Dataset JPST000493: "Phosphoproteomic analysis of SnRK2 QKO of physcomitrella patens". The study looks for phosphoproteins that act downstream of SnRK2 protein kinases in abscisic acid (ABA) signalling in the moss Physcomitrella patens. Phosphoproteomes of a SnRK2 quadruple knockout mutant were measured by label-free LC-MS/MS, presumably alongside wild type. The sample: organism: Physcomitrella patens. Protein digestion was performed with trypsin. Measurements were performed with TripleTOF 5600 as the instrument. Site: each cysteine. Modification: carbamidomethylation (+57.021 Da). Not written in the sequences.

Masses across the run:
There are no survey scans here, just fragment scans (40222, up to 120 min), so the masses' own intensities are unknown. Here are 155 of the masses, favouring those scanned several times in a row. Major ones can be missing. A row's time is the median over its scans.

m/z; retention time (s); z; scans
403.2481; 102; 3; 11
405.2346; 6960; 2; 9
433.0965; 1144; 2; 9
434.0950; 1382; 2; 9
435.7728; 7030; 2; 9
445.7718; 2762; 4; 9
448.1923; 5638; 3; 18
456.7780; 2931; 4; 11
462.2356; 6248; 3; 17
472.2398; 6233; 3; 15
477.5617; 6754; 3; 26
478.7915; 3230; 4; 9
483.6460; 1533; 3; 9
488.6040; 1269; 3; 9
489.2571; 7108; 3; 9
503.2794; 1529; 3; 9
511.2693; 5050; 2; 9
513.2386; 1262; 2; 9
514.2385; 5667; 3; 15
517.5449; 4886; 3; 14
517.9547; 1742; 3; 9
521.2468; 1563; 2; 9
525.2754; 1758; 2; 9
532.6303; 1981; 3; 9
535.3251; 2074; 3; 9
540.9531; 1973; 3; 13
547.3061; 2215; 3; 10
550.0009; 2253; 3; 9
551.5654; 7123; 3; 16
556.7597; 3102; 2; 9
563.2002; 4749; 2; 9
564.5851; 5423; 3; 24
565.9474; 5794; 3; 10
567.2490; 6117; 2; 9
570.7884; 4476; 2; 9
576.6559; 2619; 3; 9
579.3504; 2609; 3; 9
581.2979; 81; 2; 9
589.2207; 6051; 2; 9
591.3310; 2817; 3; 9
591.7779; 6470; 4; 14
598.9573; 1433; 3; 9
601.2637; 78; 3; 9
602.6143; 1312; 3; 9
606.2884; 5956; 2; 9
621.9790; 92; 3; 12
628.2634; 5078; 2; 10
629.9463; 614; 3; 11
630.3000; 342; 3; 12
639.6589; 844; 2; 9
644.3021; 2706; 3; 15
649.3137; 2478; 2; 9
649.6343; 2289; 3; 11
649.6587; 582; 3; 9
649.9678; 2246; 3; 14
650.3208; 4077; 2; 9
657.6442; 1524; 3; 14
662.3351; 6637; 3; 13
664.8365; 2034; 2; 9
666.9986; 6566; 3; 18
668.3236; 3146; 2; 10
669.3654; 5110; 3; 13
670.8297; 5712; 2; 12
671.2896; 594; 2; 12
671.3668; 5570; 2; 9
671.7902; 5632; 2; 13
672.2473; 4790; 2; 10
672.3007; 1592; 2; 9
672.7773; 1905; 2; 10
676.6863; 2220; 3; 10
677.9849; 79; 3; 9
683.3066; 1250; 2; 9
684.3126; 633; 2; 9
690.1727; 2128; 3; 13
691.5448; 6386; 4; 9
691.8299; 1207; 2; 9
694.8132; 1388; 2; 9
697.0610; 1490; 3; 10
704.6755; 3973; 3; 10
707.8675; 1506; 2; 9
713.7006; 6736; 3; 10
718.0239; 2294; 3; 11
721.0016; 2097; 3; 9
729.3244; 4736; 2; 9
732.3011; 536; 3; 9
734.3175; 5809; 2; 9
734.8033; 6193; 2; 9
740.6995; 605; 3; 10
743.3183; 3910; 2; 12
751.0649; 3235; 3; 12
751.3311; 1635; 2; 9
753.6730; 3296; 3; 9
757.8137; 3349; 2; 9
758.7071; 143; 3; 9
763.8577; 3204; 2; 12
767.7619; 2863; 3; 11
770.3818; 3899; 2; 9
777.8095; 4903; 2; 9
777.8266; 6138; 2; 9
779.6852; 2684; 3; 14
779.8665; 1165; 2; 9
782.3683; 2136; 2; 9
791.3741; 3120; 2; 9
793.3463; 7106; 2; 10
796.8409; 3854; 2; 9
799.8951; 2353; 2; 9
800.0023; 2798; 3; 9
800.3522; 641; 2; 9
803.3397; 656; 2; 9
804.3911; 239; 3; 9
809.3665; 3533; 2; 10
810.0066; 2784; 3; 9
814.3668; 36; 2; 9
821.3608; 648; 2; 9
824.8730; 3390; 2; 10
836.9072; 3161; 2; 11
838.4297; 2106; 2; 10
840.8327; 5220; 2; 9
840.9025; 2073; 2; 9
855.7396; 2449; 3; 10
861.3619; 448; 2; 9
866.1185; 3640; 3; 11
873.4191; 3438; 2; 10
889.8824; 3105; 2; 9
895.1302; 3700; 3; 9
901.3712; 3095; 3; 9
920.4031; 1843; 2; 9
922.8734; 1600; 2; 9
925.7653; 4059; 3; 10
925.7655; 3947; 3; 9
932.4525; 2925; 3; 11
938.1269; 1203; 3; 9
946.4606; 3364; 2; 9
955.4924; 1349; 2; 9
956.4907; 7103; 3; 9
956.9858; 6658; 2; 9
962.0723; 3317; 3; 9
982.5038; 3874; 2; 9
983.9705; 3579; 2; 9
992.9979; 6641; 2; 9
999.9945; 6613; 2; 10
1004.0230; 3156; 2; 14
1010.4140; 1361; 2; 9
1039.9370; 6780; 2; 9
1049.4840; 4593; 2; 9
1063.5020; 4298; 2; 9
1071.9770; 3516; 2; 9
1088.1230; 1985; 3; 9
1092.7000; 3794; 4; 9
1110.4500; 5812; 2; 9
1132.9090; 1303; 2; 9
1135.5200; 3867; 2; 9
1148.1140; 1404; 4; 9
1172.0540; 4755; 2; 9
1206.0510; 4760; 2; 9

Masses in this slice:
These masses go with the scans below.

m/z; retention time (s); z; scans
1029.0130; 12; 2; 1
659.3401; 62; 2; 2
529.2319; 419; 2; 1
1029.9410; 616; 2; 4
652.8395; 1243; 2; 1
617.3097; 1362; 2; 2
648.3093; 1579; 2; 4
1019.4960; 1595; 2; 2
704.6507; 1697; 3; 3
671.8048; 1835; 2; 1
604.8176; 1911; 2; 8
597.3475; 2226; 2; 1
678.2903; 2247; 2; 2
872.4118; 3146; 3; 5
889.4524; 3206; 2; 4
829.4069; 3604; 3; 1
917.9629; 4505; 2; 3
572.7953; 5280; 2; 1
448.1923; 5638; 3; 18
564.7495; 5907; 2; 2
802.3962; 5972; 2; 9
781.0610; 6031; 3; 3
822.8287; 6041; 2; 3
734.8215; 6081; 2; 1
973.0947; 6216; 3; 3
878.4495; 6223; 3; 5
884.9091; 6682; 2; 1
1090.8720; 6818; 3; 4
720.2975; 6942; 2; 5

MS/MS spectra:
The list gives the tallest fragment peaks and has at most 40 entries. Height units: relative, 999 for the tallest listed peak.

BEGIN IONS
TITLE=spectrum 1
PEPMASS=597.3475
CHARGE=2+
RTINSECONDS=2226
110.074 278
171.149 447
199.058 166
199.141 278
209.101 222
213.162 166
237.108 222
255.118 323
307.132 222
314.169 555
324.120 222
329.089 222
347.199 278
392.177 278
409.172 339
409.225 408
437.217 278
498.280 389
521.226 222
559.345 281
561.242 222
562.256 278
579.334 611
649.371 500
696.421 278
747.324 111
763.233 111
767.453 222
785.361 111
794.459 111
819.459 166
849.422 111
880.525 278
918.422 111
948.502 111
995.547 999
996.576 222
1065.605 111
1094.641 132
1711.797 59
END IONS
Ranked matches:
1) VVDLAHIVAEK, firm
Assigned peaks:
y9: 995.547
b3: 314.169
a2: 171.149
y9^2: 498.280
y5: 559.345
Imm-H: 110.074
b2: 199.141
y3: 347.199
int(DLAH): 437.217
y8: 880.525
y7: 767.453
y10: 1094.641

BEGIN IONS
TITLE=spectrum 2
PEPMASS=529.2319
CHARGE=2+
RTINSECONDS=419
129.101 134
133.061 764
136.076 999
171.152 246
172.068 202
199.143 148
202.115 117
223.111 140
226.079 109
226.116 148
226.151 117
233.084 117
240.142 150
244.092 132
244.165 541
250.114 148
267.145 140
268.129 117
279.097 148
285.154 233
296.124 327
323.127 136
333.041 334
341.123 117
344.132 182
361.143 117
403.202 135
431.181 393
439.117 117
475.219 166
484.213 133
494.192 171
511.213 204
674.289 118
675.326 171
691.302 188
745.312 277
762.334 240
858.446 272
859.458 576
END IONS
Ranked matches:
1) NGLENYAYN, firm
Assigned peaks:
Imm-Y: 136.076
y1: 133.061
y2: 296.124
b7-17: 745.312
b7: 762.334
b3: 285.154
b5-17: 511.213
b2: 172.068
b6: 691.302
y2-17: 279.097
b3-18: 267.145
int(EN): 244.092
b6-17: 674.289
b3-17: 268.129
int(EN-18): 226.079

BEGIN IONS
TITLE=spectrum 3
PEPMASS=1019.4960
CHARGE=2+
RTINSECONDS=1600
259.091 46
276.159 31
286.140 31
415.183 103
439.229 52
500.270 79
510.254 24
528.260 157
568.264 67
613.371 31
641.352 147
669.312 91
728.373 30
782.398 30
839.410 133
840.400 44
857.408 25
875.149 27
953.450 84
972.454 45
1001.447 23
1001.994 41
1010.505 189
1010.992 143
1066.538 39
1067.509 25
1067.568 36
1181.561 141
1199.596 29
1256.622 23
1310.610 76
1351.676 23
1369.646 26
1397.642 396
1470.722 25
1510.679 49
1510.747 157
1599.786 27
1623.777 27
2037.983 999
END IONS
Ranked matches:
1) GVEEIISEDLNGLTEYEK, firm
Assigned peaks:
parent: 2037.983
y12: 1397.642
parent-18^2: 1010.505
b5: 528.260
y13: 1510.747
b6: 641.352
parent-17^2: 1010.992
y10: 1181.561
y7: 839.410
b4: 415.183
y5: 669.312
y8: 953.450
a5: 500.270
y11: 1310.610
y4: 568.264
int(EE): 259.091
b9: 972.454
y9: 1066.538
y2: 276.159
b3: 286.140
b7: 728.373
y6: 782.398
b11: 1199.596
b15: 1599.786
b10-18: 1067.509
b14: 1470.722
b8: 857.408
b5-18: 510.254
b13-18: 1351.676
b12: 1256.622

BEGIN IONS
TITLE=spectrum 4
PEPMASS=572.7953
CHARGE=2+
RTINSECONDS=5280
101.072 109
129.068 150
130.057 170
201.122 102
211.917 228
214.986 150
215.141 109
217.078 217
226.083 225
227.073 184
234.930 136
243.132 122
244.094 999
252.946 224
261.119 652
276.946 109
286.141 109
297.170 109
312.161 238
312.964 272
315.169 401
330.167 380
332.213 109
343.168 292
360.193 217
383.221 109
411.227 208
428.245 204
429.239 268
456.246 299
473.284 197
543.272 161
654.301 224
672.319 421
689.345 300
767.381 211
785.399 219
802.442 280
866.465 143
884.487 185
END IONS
Ranked matches:
1) GADVLSELVNQ, firm
Assigned peaks:
b3: 244.094
y2: 261.119
b7: 672.319
a4: 315.169
int(LSE): 330.167
y6: 689.345
b5: 456.246
b4: 343.168
y7: 802.442
b3-18: 226.083
b7-18: 654.301
b8: 785.399
y3: 360.193
b8-18: 767.381
b9: 884.487
b6: 543.272
b9-18: 866.465
int(EL): 243.132
a2: 101.072
int(EL-28): 215.141
int(ADV): 286.141
int(LS): 201.122

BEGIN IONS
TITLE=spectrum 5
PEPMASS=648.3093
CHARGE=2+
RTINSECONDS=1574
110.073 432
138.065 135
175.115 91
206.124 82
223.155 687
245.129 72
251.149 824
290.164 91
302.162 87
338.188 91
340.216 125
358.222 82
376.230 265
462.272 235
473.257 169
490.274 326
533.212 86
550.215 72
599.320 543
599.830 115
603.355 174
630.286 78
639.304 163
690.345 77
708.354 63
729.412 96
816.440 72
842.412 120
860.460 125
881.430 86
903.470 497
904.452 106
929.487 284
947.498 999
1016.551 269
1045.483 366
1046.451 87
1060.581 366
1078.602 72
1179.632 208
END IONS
Ranked matches:
1) HLSS(ph)TSLPFAR, tentative
2) HLSSTS(ph)LPFAR, speculative
3) HLSST(ph)SLPFAR, speculative
Assigned peaks (top candidate):
y9-98: 947.498
b2: 251.149
a2: 223.155
parent-98^2: 599.320
Imm-H: 110.073
y9: 1045.483
y10-98: 1060.581
y4: 490.274
y5: 603.355
y4-17: 473.257
parent-18^2: 639.304
y8-98: 860.460
b3: 338.188
int(PF): 245.129
b7-98: 708.354

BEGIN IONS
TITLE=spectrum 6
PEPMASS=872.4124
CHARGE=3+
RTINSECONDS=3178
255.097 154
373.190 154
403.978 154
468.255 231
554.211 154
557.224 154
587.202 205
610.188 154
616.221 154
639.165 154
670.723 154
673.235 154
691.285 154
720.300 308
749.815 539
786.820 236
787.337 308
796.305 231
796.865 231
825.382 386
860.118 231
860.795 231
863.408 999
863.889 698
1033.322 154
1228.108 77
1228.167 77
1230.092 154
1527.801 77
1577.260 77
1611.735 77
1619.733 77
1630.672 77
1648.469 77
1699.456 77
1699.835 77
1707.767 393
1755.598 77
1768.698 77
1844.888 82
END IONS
Ranked matches: none found

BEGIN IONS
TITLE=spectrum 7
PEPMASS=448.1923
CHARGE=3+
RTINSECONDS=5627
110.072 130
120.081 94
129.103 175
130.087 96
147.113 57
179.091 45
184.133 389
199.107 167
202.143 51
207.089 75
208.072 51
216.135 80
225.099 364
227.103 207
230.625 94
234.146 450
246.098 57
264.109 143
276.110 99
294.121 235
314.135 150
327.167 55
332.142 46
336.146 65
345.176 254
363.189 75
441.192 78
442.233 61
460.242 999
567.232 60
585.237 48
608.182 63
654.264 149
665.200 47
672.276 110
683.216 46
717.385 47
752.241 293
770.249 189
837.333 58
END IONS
Ranked matches:
1) SHS(ph)FSGSIPESK, good
2) SHSFS(ph)GSIPESK, speculative
Assigned peaks (top candidate):
y4: 460.242
y2: 234.146
b2: 225.099
b7-18: 752.241
y3-18: 345.176
b3-98: 294.121
int(PE): 227.103
b7: 770.249
y1-18: 129.103
int(PE-28): 199.107
int(PES): 314.135
Imm-H: 110.072
b7-98: 672.276
y1-17: 130.087
Imm-F: 120.081
y4^2: 230.625
y2-18: 216.135
b4-98: 441.192
y3: 363.189
b2-18: 207.089
b5-18: 608.182
y4-18: 442.233
y1: 147.113
b6-98: 585.237
y7: 717.385
b6: 683.216

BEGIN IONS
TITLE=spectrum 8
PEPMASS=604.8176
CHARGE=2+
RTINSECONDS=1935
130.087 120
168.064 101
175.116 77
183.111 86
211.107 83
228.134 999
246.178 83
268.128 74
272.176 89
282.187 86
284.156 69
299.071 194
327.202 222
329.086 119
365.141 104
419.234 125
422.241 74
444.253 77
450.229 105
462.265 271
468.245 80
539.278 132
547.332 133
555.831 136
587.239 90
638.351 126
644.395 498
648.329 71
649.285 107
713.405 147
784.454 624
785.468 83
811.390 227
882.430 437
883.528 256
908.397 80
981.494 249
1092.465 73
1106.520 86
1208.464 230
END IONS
Ranked matches:
1) LNVAS(ph)PSTLVK, firm
Assigned peaks:
b2: 228.134
y8-98: 784.454
y6: 644.395
y8: 882.430
y9-98: 883.528
y9: 981.494
y7: 811.390
b3: 327.202
y7-98: 713.405
parent-98^2: 555.831
y10-18^2: 539.278
y1-17: 130.087
b2-17: 211.107
y2: 246.178

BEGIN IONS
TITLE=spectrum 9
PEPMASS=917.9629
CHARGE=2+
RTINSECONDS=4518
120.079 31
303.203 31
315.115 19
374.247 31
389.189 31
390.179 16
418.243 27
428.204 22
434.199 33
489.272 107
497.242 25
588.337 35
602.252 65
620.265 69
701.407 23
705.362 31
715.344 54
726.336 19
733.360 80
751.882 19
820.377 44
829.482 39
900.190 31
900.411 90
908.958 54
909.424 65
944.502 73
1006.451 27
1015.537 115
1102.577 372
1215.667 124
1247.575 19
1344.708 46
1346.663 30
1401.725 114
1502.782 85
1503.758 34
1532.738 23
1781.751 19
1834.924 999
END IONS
Ranked matches:
1) GGAFTGEISADQLVDAGVK, firm
Assigned peaks:
parent: 1834.924
y11: 1102.577
y12: 1215.667
y10: 1015.537
y14: 1401.725
y5: 489.272
y15: 1502.782
b8: 733.360
y9: 944.502
b7: 620.265
b7-18: 602.252
b8-18: 715.344
parent-18^2: 908.958
y13: 1344.708
b9: 820.377
y8: 829.482
y6: 588.337
b5: 434.199
y4: 374.247
a8: 705.362
Imm-F: 120.079
y3: 303.203
b14: 1346.663
b11: 1006.451
y7: 701.407
b16: 1532.738
y15^2: 751.882
b13: 1247.575

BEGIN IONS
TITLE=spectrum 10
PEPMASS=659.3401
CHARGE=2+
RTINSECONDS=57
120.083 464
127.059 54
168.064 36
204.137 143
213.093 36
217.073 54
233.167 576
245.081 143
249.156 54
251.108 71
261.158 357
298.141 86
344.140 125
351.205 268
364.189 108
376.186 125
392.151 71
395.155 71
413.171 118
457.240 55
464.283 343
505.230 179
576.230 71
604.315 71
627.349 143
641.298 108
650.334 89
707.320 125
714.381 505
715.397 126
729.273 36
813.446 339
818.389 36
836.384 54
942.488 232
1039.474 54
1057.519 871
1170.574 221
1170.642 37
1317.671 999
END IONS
Ranked matches:
1) FLDEVSYLFGK, firm
Assigned peaks:
parent: 1317.671
y9: 1057.519
a2: 233.167
y6: 714.381
Imm-F: 120.083
b2: 261.158
y4: 464.283
y7: 813.446
y3: 351.205
y8: 942.488
b4: 505.230
y2: 204.137
y5: 627.349
b3: 376.186
int(SYL): 364.189
parent-18^2: 650.334
b7-18: 836.384

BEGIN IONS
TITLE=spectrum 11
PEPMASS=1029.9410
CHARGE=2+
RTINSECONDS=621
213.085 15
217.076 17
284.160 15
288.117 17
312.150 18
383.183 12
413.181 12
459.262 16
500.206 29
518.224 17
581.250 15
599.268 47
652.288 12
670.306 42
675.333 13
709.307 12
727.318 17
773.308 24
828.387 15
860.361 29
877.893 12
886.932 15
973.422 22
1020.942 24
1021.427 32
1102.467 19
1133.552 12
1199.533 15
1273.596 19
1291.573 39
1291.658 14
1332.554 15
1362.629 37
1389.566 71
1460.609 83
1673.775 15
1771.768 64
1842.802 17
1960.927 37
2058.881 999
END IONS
Ranked matches:
1) SEAPDVAGTEELSSESGS(ph)VK, good
2) SEAPDVAGTEELSSES(ph)GSVK, speculative
Assigned peaks (top candidate):
parent: 2058.881
y14: 1460.609
y13: 1389.566
y17: 1771.768
b6: 599.268
b7: 670.306
y14-98: 1362.629
parent-17^2: 1021.427
b5: 500.206
parent-18^2: 1020.942
y7: 773.308
y9: 973.422
y10: 1102.467
y18: 1842.802
b3: 288.117
b8: 727.318
y5-98: 459.262
y12: 1332.554
b12: 1199.533
b6-18: 581.250
y17-98: 1673.775
y7-98: 675.333
b8-18: 709.307
y3: 413.181
b7-18: 652.288

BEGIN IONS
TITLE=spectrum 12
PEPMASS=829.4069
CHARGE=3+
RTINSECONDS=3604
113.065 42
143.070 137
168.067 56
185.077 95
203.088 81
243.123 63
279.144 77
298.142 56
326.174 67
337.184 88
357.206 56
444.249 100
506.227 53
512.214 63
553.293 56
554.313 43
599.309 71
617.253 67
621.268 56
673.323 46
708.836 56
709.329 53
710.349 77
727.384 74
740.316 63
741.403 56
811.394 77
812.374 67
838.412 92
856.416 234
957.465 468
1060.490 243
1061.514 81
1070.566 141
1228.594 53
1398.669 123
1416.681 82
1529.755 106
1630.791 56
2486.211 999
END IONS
Ranked matches: none found

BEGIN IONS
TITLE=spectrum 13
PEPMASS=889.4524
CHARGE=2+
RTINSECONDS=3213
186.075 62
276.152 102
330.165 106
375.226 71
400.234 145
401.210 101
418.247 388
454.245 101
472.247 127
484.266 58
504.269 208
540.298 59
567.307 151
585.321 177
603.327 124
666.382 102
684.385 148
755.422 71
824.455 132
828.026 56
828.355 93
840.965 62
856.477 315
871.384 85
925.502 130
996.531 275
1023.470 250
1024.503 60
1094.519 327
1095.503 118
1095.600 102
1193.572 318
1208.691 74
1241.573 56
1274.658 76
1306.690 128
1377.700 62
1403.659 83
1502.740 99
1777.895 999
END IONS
Ranked matches:
1) TVEAALVAS(ph)PGVVEVEK, firm
Assigned peaks:
parent: 1777.895
y10: 1094.519
y11: 1193.572
y8: 856.477
y10-98: 996.531
y9: 1023.470
y4: 504.269
b6: 585.321
b6-18: 567.307
b7: 684.385
b9-98: 824.455
y9-98: 925.502
y12: 1306.690
b5: 472.247
y5: 603.327
b3: 330.165
y11-98: 1095.600
y2: 276.152
b7-18: 666.382
b4: 401.210
b15: 1502.740
b14: 1403.659
b13: 1274.658
y12-98: 1208.691
y3: 375.226
b8: 755.422
y13: 1377.700

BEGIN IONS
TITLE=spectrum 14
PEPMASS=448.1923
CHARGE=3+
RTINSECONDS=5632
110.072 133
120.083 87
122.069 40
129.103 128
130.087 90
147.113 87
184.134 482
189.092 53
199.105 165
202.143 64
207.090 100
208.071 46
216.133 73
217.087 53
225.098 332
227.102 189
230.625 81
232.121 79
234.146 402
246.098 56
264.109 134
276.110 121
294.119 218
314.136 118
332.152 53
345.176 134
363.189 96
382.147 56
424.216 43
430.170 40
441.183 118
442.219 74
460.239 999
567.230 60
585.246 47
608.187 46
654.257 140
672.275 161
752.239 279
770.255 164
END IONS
Same precursor as scan 7 and at about the same time. Recurring here: that scan's b2, b7, y1, y2, y3, y4 and y4^2.
Ranked matches:
1) SHS(ph)FSGSIPESK, good
2) SHSFS(ph)GSIPESK, speculative
Assigned peaks (top candidate):
y4: 460.239
y2: 234.146
b2: 225.098
b7-18: 752.239
b3-98: 294.119
int(PE): 227.102
b7: 770.255
b7-98: 672.275
y3-18: 345.176
Imm-H: 110.072
y1-18: 129.103
int(PES): 314.136
b2-18: 207.090
y3: 363.189
y1-17: 130.087
Imm-F: 120.083
y1: 147.113
y4^2: 230.625
y2-18: 216.133
b6-98: 585.246
b5-18: 608.187

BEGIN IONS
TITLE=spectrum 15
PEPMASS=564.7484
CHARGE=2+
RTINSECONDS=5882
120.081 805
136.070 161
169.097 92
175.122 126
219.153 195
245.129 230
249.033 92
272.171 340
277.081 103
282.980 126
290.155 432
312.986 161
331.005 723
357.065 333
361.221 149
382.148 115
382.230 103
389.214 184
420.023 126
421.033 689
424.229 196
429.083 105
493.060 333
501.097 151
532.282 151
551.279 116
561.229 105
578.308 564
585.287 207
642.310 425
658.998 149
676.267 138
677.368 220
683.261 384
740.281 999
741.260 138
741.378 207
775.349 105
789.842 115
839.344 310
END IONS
Ranked matches:
1) AAFVGPM(ox)S(ph)PR, firm
Assigned peaks:
y6: 740.281
Imm-F: 120.081
b3: 290.155
y6-98: 642.310
y5: 683.261
y2: 272.171
y7: 839.344
y5-98: 585.287
y7-98: 741.378
b4: 389.214
a4: 361.221
y1: 175.122
y7-64: 775.349

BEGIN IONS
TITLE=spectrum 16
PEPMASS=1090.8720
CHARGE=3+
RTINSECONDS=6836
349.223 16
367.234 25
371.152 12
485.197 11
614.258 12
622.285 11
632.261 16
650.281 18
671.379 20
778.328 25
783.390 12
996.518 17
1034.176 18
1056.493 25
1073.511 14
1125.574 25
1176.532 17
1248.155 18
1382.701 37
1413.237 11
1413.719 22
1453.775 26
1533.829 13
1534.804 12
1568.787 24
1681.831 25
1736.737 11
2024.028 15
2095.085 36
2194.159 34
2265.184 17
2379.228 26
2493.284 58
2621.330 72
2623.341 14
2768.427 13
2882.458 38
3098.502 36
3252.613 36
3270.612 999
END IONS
Ranked matches:
1) TASEGGFQNNAVATAAVLDAASVEVNGRPYYK, firm
Assigned peaks:
parent: 3270.612
y25: 2621.330
y24: 2493.284
y28: 2882.458
y12: 1382.701
y20: 2095.085
y30: 3098.502
y21: 2194.159
y23: 2379.228
y9: 1125.574
y15: 1681.831
b8: 778.328
y14: 1568.787
b7: 650.281
b12: 1176.532
y8: 996.518
y22: 2265.184
b7-18: 632.261
y19: 2024.028
y26: 2768.427
b4-18: 371.152
y27^2: 1413.237
a7: 622.285
b6-18: 485.197

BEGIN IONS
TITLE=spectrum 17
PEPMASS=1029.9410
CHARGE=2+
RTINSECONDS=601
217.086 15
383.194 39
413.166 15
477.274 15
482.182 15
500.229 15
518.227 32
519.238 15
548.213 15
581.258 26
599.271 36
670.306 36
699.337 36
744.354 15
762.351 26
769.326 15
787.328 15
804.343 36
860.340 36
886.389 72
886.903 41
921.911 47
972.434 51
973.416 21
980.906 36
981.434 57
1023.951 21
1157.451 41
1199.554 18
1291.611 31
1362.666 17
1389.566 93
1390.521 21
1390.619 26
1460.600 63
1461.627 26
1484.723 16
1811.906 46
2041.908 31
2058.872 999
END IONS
Ranked matches:
1) SEAPDVAGTEELSS(ph)ESGSVK, tentative
2) SEAPDVAGTEELS(ph)SESGSVK, speculative
3) SEAPDVAGTEELSSESGS(ph)VK, speculative
4) SEAPDVAGTEELSSES(ph)GSVK, speculative
Assigned peaks (top candidate):
parent: 2058.872
y13: 1389.566
y17^2: 886.389
y14: 1460.600
y18^2: 921.911
int(APDV): 383.194
y8: 860.340
b6: 599.271
b7: 670.306
y13-98: 1291.611
y8-98: 762.351
b6-18: 581.258
y9: 973.416
b12: 1199.554
y14-98: 1362.666
b2: 217.086
int(EAPD): 413.166
y5: 477.274
b5-18: 482.182

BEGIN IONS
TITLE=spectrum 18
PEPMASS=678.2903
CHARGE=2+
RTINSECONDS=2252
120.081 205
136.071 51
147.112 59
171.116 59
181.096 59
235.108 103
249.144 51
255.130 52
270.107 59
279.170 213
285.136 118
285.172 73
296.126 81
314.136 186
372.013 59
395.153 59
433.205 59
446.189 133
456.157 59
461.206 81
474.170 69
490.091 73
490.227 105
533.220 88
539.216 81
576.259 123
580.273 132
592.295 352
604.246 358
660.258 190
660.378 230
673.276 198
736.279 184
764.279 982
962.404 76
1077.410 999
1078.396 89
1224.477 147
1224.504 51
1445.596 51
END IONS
Ranked matches:
1) RCESACPTDFL, firm
Assigned peaks:
b9: 1077.410
b6: 764.279
b5: 604.246
y5: 592.295
y2: 279.170
Imm-F: 120.081
int(PTD): 314.136
b10: 1224.477
b3: 446.189
a5: 576.259
b4: 533.220
b9^2: 539.216
int(PTD-18): 296.126
int(PTDF): 461.206

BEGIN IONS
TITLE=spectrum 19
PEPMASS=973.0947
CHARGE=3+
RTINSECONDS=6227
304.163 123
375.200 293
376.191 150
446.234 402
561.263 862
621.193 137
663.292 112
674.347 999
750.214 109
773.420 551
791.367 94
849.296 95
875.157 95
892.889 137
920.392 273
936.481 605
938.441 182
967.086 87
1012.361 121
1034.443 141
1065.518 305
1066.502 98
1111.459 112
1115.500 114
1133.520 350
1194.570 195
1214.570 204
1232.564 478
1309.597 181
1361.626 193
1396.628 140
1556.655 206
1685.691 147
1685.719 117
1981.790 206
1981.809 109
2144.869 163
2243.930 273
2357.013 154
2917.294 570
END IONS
Ranked matches:
1) FLDGETGAENVVECSDEEYVLDAAER, firm
Assigned peaks:
y6: 674.347
y5: 561.263
y8: 936.481
y7: 773.420
b12: 1232.564
y4: 446.234
b11: 1133.520
y9: 1065.518
y3: 375.200
b20: 2243.930
b9: 920.392
b18: 1981.790
y13: 1556.655
b12-18: 1214.570
y10: 1194.570
b13: 1361.626
y11: 1309.597
b19: 2144.869
b21: 2357.013
b3: 376.191
y14: 1685.691
b10: 1034.443
y12: 1396.628
y15^2: 892.889
y2: 304.163
b11-18: 1115.500
b6: 663.292
b8: 791.367
parent-18^3: 967.086

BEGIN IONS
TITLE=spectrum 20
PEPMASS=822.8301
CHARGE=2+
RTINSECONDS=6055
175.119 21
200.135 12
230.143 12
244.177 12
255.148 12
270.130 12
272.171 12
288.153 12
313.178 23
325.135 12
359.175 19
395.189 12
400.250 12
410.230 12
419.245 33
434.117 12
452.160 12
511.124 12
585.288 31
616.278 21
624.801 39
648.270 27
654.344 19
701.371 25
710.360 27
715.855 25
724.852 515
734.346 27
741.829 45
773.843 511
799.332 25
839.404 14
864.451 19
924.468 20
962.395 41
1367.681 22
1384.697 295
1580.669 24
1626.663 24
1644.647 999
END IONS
Ranked matches:
1) SLSS(ph)STRYPS(ph)M(ox)PR, speculative
2) S(ph)LSSSTRYPS(ph)M(ox)PR, speculative
3) SLSSS(ph)TRYPS(ph)M(ox)PR, speculative
Assigned peaks (top candidate):
parent: 1644.647
parent-98^2: 773.843
b8: 962.395
b7: 799.332
y1: 175.119
y2: 272.171
b3: 288.153

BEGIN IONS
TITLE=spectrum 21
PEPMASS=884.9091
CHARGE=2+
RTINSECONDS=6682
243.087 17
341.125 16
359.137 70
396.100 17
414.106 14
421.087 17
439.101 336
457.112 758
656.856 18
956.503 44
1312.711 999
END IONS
Ranked matches: none found

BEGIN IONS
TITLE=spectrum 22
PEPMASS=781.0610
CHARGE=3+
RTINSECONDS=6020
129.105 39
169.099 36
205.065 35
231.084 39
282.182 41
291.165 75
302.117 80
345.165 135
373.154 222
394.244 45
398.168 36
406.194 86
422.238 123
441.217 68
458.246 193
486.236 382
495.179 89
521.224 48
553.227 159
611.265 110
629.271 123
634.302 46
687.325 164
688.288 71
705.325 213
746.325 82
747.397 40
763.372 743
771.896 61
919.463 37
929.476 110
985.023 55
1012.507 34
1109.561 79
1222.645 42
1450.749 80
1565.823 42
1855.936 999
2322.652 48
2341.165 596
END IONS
Ranked matches:
1) M(ox)GPAIPGGGEVVERLDILDDGSK, good
Assigned peaks:
y18: 1855.936
parent: 2341.165
b5: 486.236
b4: 373.154
a5: 458.246
b5-64: 422.238
y4: 406.194
b3: 302.117
y3: 291.165
y19^2: 985.023
y5: 521.224
y6: 634.302
int(PAI): 282.182
y7: 747.397
y18-18^2: 919.463
int(PGGGE): 398.168
b2: 205.065

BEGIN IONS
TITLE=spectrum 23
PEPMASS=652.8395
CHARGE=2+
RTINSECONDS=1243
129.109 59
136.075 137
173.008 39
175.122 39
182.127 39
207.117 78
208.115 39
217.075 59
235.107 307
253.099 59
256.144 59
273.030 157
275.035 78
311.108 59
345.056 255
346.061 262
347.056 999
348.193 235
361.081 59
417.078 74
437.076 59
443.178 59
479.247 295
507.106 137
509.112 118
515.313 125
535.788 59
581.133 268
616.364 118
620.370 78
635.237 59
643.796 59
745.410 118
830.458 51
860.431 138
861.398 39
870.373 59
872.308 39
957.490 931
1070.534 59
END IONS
Ranked matches:
1) AYLPDETPASLK, firm
Assigned peaks:
y9: 957.490
b2: 235.107
y9^2: 479.247
b3: 348.193
y8: 860.431
Imm-Y: 136.075
y5: 515.313
y6: 616.364
y7: 745.410
int(PDET): 443.178
y10^2: 535.788

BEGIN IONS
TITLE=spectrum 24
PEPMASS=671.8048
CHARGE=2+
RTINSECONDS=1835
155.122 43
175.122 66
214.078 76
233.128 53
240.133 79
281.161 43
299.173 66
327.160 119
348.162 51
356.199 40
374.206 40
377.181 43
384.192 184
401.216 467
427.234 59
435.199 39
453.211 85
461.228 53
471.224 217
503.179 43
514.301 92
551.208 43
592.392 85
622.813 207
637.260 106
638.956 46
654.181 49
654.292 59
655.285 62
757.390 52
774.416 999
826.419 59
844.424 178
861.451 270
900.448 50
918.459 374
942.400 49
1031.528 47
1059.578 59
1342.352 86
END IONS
Ranked matches:
1) SGS(ph)LGSPYLPER, fair
2) S(ph)GSLGSPYLPER, speculative
Assigned peaks (top candidate):
y6: 774.416
y3: 401.216
y7: 861.451
b6-98: 471.224
b5-98: 384.192
b9-98: 844.424
y4: 514.301
y1: 175.122
y6-17: 757.390
b9: 942.400
int(PYL): 374.206

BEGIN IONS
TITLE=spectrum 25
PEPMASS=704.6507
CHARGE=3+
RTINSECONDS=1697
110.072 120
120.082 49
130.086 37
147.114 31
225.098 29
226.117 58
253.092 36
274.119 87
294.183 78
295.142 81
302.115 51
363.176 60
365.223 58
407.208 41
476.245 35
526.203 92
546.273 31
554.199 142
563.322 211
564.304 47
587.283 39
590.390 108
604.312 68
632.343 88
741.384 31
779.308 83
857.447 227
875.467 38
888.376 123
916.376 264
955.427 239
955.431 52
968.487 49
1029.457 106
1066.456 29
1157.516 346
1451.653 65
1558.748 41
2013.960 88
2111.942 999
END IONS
Ranked matches:
1) DWDHPQHLQPQS(ph)PTAFK, firm
Assigned peaks:
parent: 2111.942
b9: 1157.516
b7: 916.376
y8: 955.427
y8-98: 857.447
y5: 563.322
b4: 554.199
a7: 888.376
Imm-H: 110.072
b8: 1029.457
a4: 526.203
y6-98: 632.343
a2: 274.119
b6: 779.308
y2: 294.183
b12-98: 1451.653
y3: 365.223
b2: 302.115
Imm-F: 120.082
y13: 1558.748
y1-17: 130.086
int(DH): 253.092
y1: 147.114
y9-17: 1066.456
int(DH-28): 225.098

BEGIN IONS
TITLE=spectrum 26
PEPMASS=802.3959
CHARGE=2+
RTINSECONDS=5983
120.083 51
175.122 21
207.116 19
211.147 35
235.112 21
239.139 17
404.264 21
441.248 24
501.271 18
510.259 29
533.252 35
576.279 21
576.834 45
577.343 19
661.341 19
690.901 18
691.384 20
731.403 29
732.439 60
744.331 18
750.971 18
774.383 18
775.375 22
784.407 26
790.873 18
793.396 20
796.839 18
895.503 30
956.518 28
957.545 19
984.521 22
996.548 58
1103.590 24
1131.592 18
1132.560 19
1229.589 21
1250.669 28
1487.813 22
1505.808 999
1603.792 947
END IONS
Ranked matches:
1) (ac)-T(ph)IDRTYPIFTVR, good
Assigned peaks:
parent: 1603.792
y6: 732.439
y8: 996.548
Imm-F: 120.083
y9^2: 576.834
y7: 895.503
b4-98: 510.259
y10-17: 1250.669
b8-98: 984.521
y1: 175.122
parent-18^2: 793.396
b6-98: 774.383
b9-98: 1131.592
b2-98: 239.139

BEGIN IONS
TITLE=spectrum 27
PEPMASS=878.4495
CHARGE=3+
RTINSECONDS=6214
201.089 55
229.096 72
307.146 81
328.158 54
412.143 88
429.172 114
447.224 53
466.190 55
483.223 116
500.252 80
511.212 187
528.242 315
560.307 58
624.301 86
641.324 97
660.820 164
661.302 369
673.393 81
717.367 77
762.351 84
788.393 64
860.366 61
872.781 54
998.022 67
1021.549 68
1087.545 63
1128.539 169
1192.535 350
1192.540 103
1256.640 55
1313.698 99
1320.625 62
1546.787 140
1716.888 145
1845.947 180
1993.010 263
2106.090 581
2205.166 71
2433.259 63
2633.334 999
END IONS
Ranked matches:
1) AENNVLFEGILLKPSM(ox)VTPGAECK, firm
Assigned peaks:
parent: 2633.334
y19: 2106.090
y6: 661.302
y11: 1192.535
b5: 528.242
y18: 1993.010
b5-17: 511.212
y17: 1845.947
y11-64: 1128.539
y12^2: 660.820
y16: 1716.888
y14: 1546.787
b4: 429.172
b12: 1313.698
b6: 641.324
b4-17: 412.143
b6-17: 624.301
y7: 762.351
y2: 307.146
y13^2: 717.367
y20: 2205.166
b7: 788.393
y22: 2433.259
b10: 1087.545
y12: 1320.625
y12-64: 1256.640
b2: 201.089
parent-17^3: 872.781
int(LFEG): 447.224

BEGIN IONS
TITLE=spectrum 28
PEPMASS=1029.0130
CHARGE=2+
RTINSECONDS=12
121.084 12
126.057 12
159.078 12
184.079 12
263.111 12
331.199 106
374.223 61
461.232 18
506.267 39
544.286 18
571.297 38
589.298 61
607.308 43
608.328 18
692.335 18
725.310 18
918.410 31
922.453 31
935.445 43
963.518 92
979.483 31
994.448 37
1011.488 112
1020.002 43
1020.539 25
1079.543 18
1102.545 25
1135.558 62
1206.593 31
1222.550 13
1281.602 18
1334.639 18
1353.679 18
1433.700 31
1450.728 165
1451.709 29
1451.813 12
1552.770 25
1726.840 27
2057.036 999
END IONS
Ranked matches:
1) ISTGFTPFAGN(deam)GFTLDVPSK, good
Assigned peaks:
parent: 2057.036
y14: 1450.728
y3: 331.199
y9: 963.518
y11: 1135.558
b6-18: 589.298
b6: 607.308
parent-18^2: 1020.002
b5: 506.267
b9: 922.453
b10: 979.483
y12: 1206.593
y14-17: 1433.700
b17: 1726.840
b13-17: 1281.602
y13: 1353.679

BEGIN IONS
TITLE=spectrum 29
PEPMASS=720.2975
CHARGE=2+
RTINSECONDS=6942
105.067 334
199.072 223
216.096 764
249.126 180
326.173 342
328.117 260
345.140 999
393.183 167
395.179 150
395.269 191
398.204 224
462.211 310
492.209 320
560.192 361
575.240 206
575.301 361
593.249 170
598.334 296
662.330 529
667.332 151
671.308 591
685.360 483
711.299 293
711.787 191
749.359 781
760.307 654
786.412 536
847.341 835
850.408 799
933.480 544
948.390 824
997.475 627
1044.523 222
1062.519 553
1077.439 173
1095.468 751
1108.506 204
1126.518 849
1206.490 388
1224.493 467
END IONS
Ranked matches:
1) SQEFTSSIS(ph)M(ox)AR, firm
Assigned peaks:
b3: 345.140
y10-98: 1126.518
y7: 847.341
y8: 948.390
y8-98: 850.408
y7-98: 749.359
b2: 216.096
y9: 1095.468
y6: 760.307
y9-98: 997.475
parent-98^2: 671.308
y6-98: 662.330
y10: 1224.493
y10-18: 1206.490
y4: 560.192
y5-98: 575.301
b4: 492.209
y4-98: 462.211
parent-18^2: 711.299
b3-17: 328.117
b2-17: 199.072
b5-18: 575.240
parent-17^2: 711.787
y9-18: 1077.439
b5: 593.249

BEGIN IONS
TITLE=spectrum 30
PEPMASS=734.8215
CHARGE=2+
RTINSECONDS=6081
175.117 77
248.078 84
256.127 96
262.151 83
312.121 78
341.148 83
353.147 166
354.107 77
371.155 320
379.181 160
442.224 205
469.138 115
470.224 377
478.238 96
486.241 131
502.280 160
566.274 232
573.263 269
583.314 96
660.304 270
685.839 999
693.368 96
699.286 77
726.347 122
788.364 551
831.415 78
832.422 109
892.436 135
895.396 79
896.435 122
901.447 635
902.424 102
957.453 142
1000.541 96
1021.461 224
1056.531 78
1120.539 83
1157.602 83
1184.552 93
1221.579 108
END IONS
Ranked matches:
1) SVS(ph)DVIQSSHSSR, tentative
2) S(ph)VSDVIQSSHSSR, tentative
Assigned peaks (top candidate):
parent-98^2: 685.839
y8: 901.447
y7: 788.364
b5-98: 470.224
b4-98: 371.155
y6: 660.304
y8-18^2: 442.224
y4: 486.241
b3-98: 256.127
y2: 262.151
y1: 175.117
b3: 354.107

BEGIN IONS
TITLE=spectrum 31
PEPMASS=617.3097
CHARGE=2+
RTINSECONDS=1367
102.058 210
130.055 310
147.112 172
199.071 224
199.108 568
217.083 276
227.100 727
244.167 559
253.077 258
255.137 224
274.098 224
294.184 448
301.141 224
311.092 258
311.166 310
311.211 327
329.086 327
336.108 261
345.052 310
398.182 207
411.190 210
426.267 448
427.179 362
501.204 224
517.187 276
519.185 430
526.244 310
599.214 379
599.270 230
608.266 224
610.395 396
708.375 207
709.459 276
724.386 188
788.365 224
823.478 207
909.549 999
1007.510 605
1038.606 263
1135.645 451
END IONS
Ranked matches:
1) PEAEVIALS(ph)PK, firm
Assigned peaks:
y9-98: 909.549
b2: 227.100
y9: 1007.510
a2: 199.108
y2: 244.167
y4-98: 426.267
y6-98: 610.395
b4: 427.179
b5: 526.244
y7-98: 709.459
y6: 708.375
y1: 147.112

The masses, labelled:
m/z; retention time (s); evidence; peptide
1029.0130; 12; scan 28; ISTGFTPFAGN(deam)GFTLDVPSK
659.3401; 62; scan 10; FLDEVSYLFGK
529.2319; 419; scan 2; NGLENYAYN
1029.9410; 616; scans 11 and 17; SEAPDVAGTEELSSESGS(ph)VK (site uncertain)
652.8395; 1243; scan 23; AYLPDETPASLK
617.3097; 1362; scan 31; PEAEVIALS(ph)PK
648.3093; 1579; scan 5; HLSS(ph)TSLPFAR (site uncertain)
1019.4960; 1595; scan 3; GVEEIISEDLNGLTEYEK
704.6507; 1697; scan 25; DWDHPQHLQPQS(ph)PTAFK
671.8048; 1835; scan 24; SGS(ph)LGSPYLPER (site uncertain)
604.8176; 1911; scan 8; LNVAS(ph)PSTLVK
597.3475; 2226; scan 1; VVDLAHIVAEK
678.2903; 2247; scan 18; RCESACPTDFL
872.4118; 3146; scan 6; unassigned
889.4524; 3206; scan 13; TVEAALVAS(ph)PGVVEVEK
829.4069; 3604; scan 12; unassigned
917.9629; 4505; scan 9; GGAFTGEISADQLVDAGVK
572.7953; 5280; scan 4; GADVLSELVNQ
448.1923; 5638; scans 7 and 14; SHS(ph)FSGSIPESK (site uncertain)
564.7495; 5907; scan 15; AAFVGPM(ox)S(ph)PR
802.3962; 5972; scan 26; (ac)-T(ph)IDRTYPIFTVR
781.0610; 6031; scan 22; M(ox)GPAIPGGGEVVERLDILDDGSK
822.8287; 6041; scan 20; SLSS(ph)STRYPS(ph)M(ox)PR (only a guess)
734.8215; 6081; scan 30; SVS(ph)DVIQSSHSSR (site uncertain)
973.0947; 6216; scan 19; FLDGETGAENVVECSDEEYVLDAAER
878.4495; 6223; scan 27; AENNVLFEGILLKPSM(ox)VTPGAECK
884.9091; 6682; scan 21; unassigned
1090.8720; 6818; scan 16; TASEGGFQNNAVATAAVLDAASVEVNGRPYYK
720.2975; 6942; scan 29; SQEFTSSIS(ph)M(ox)AR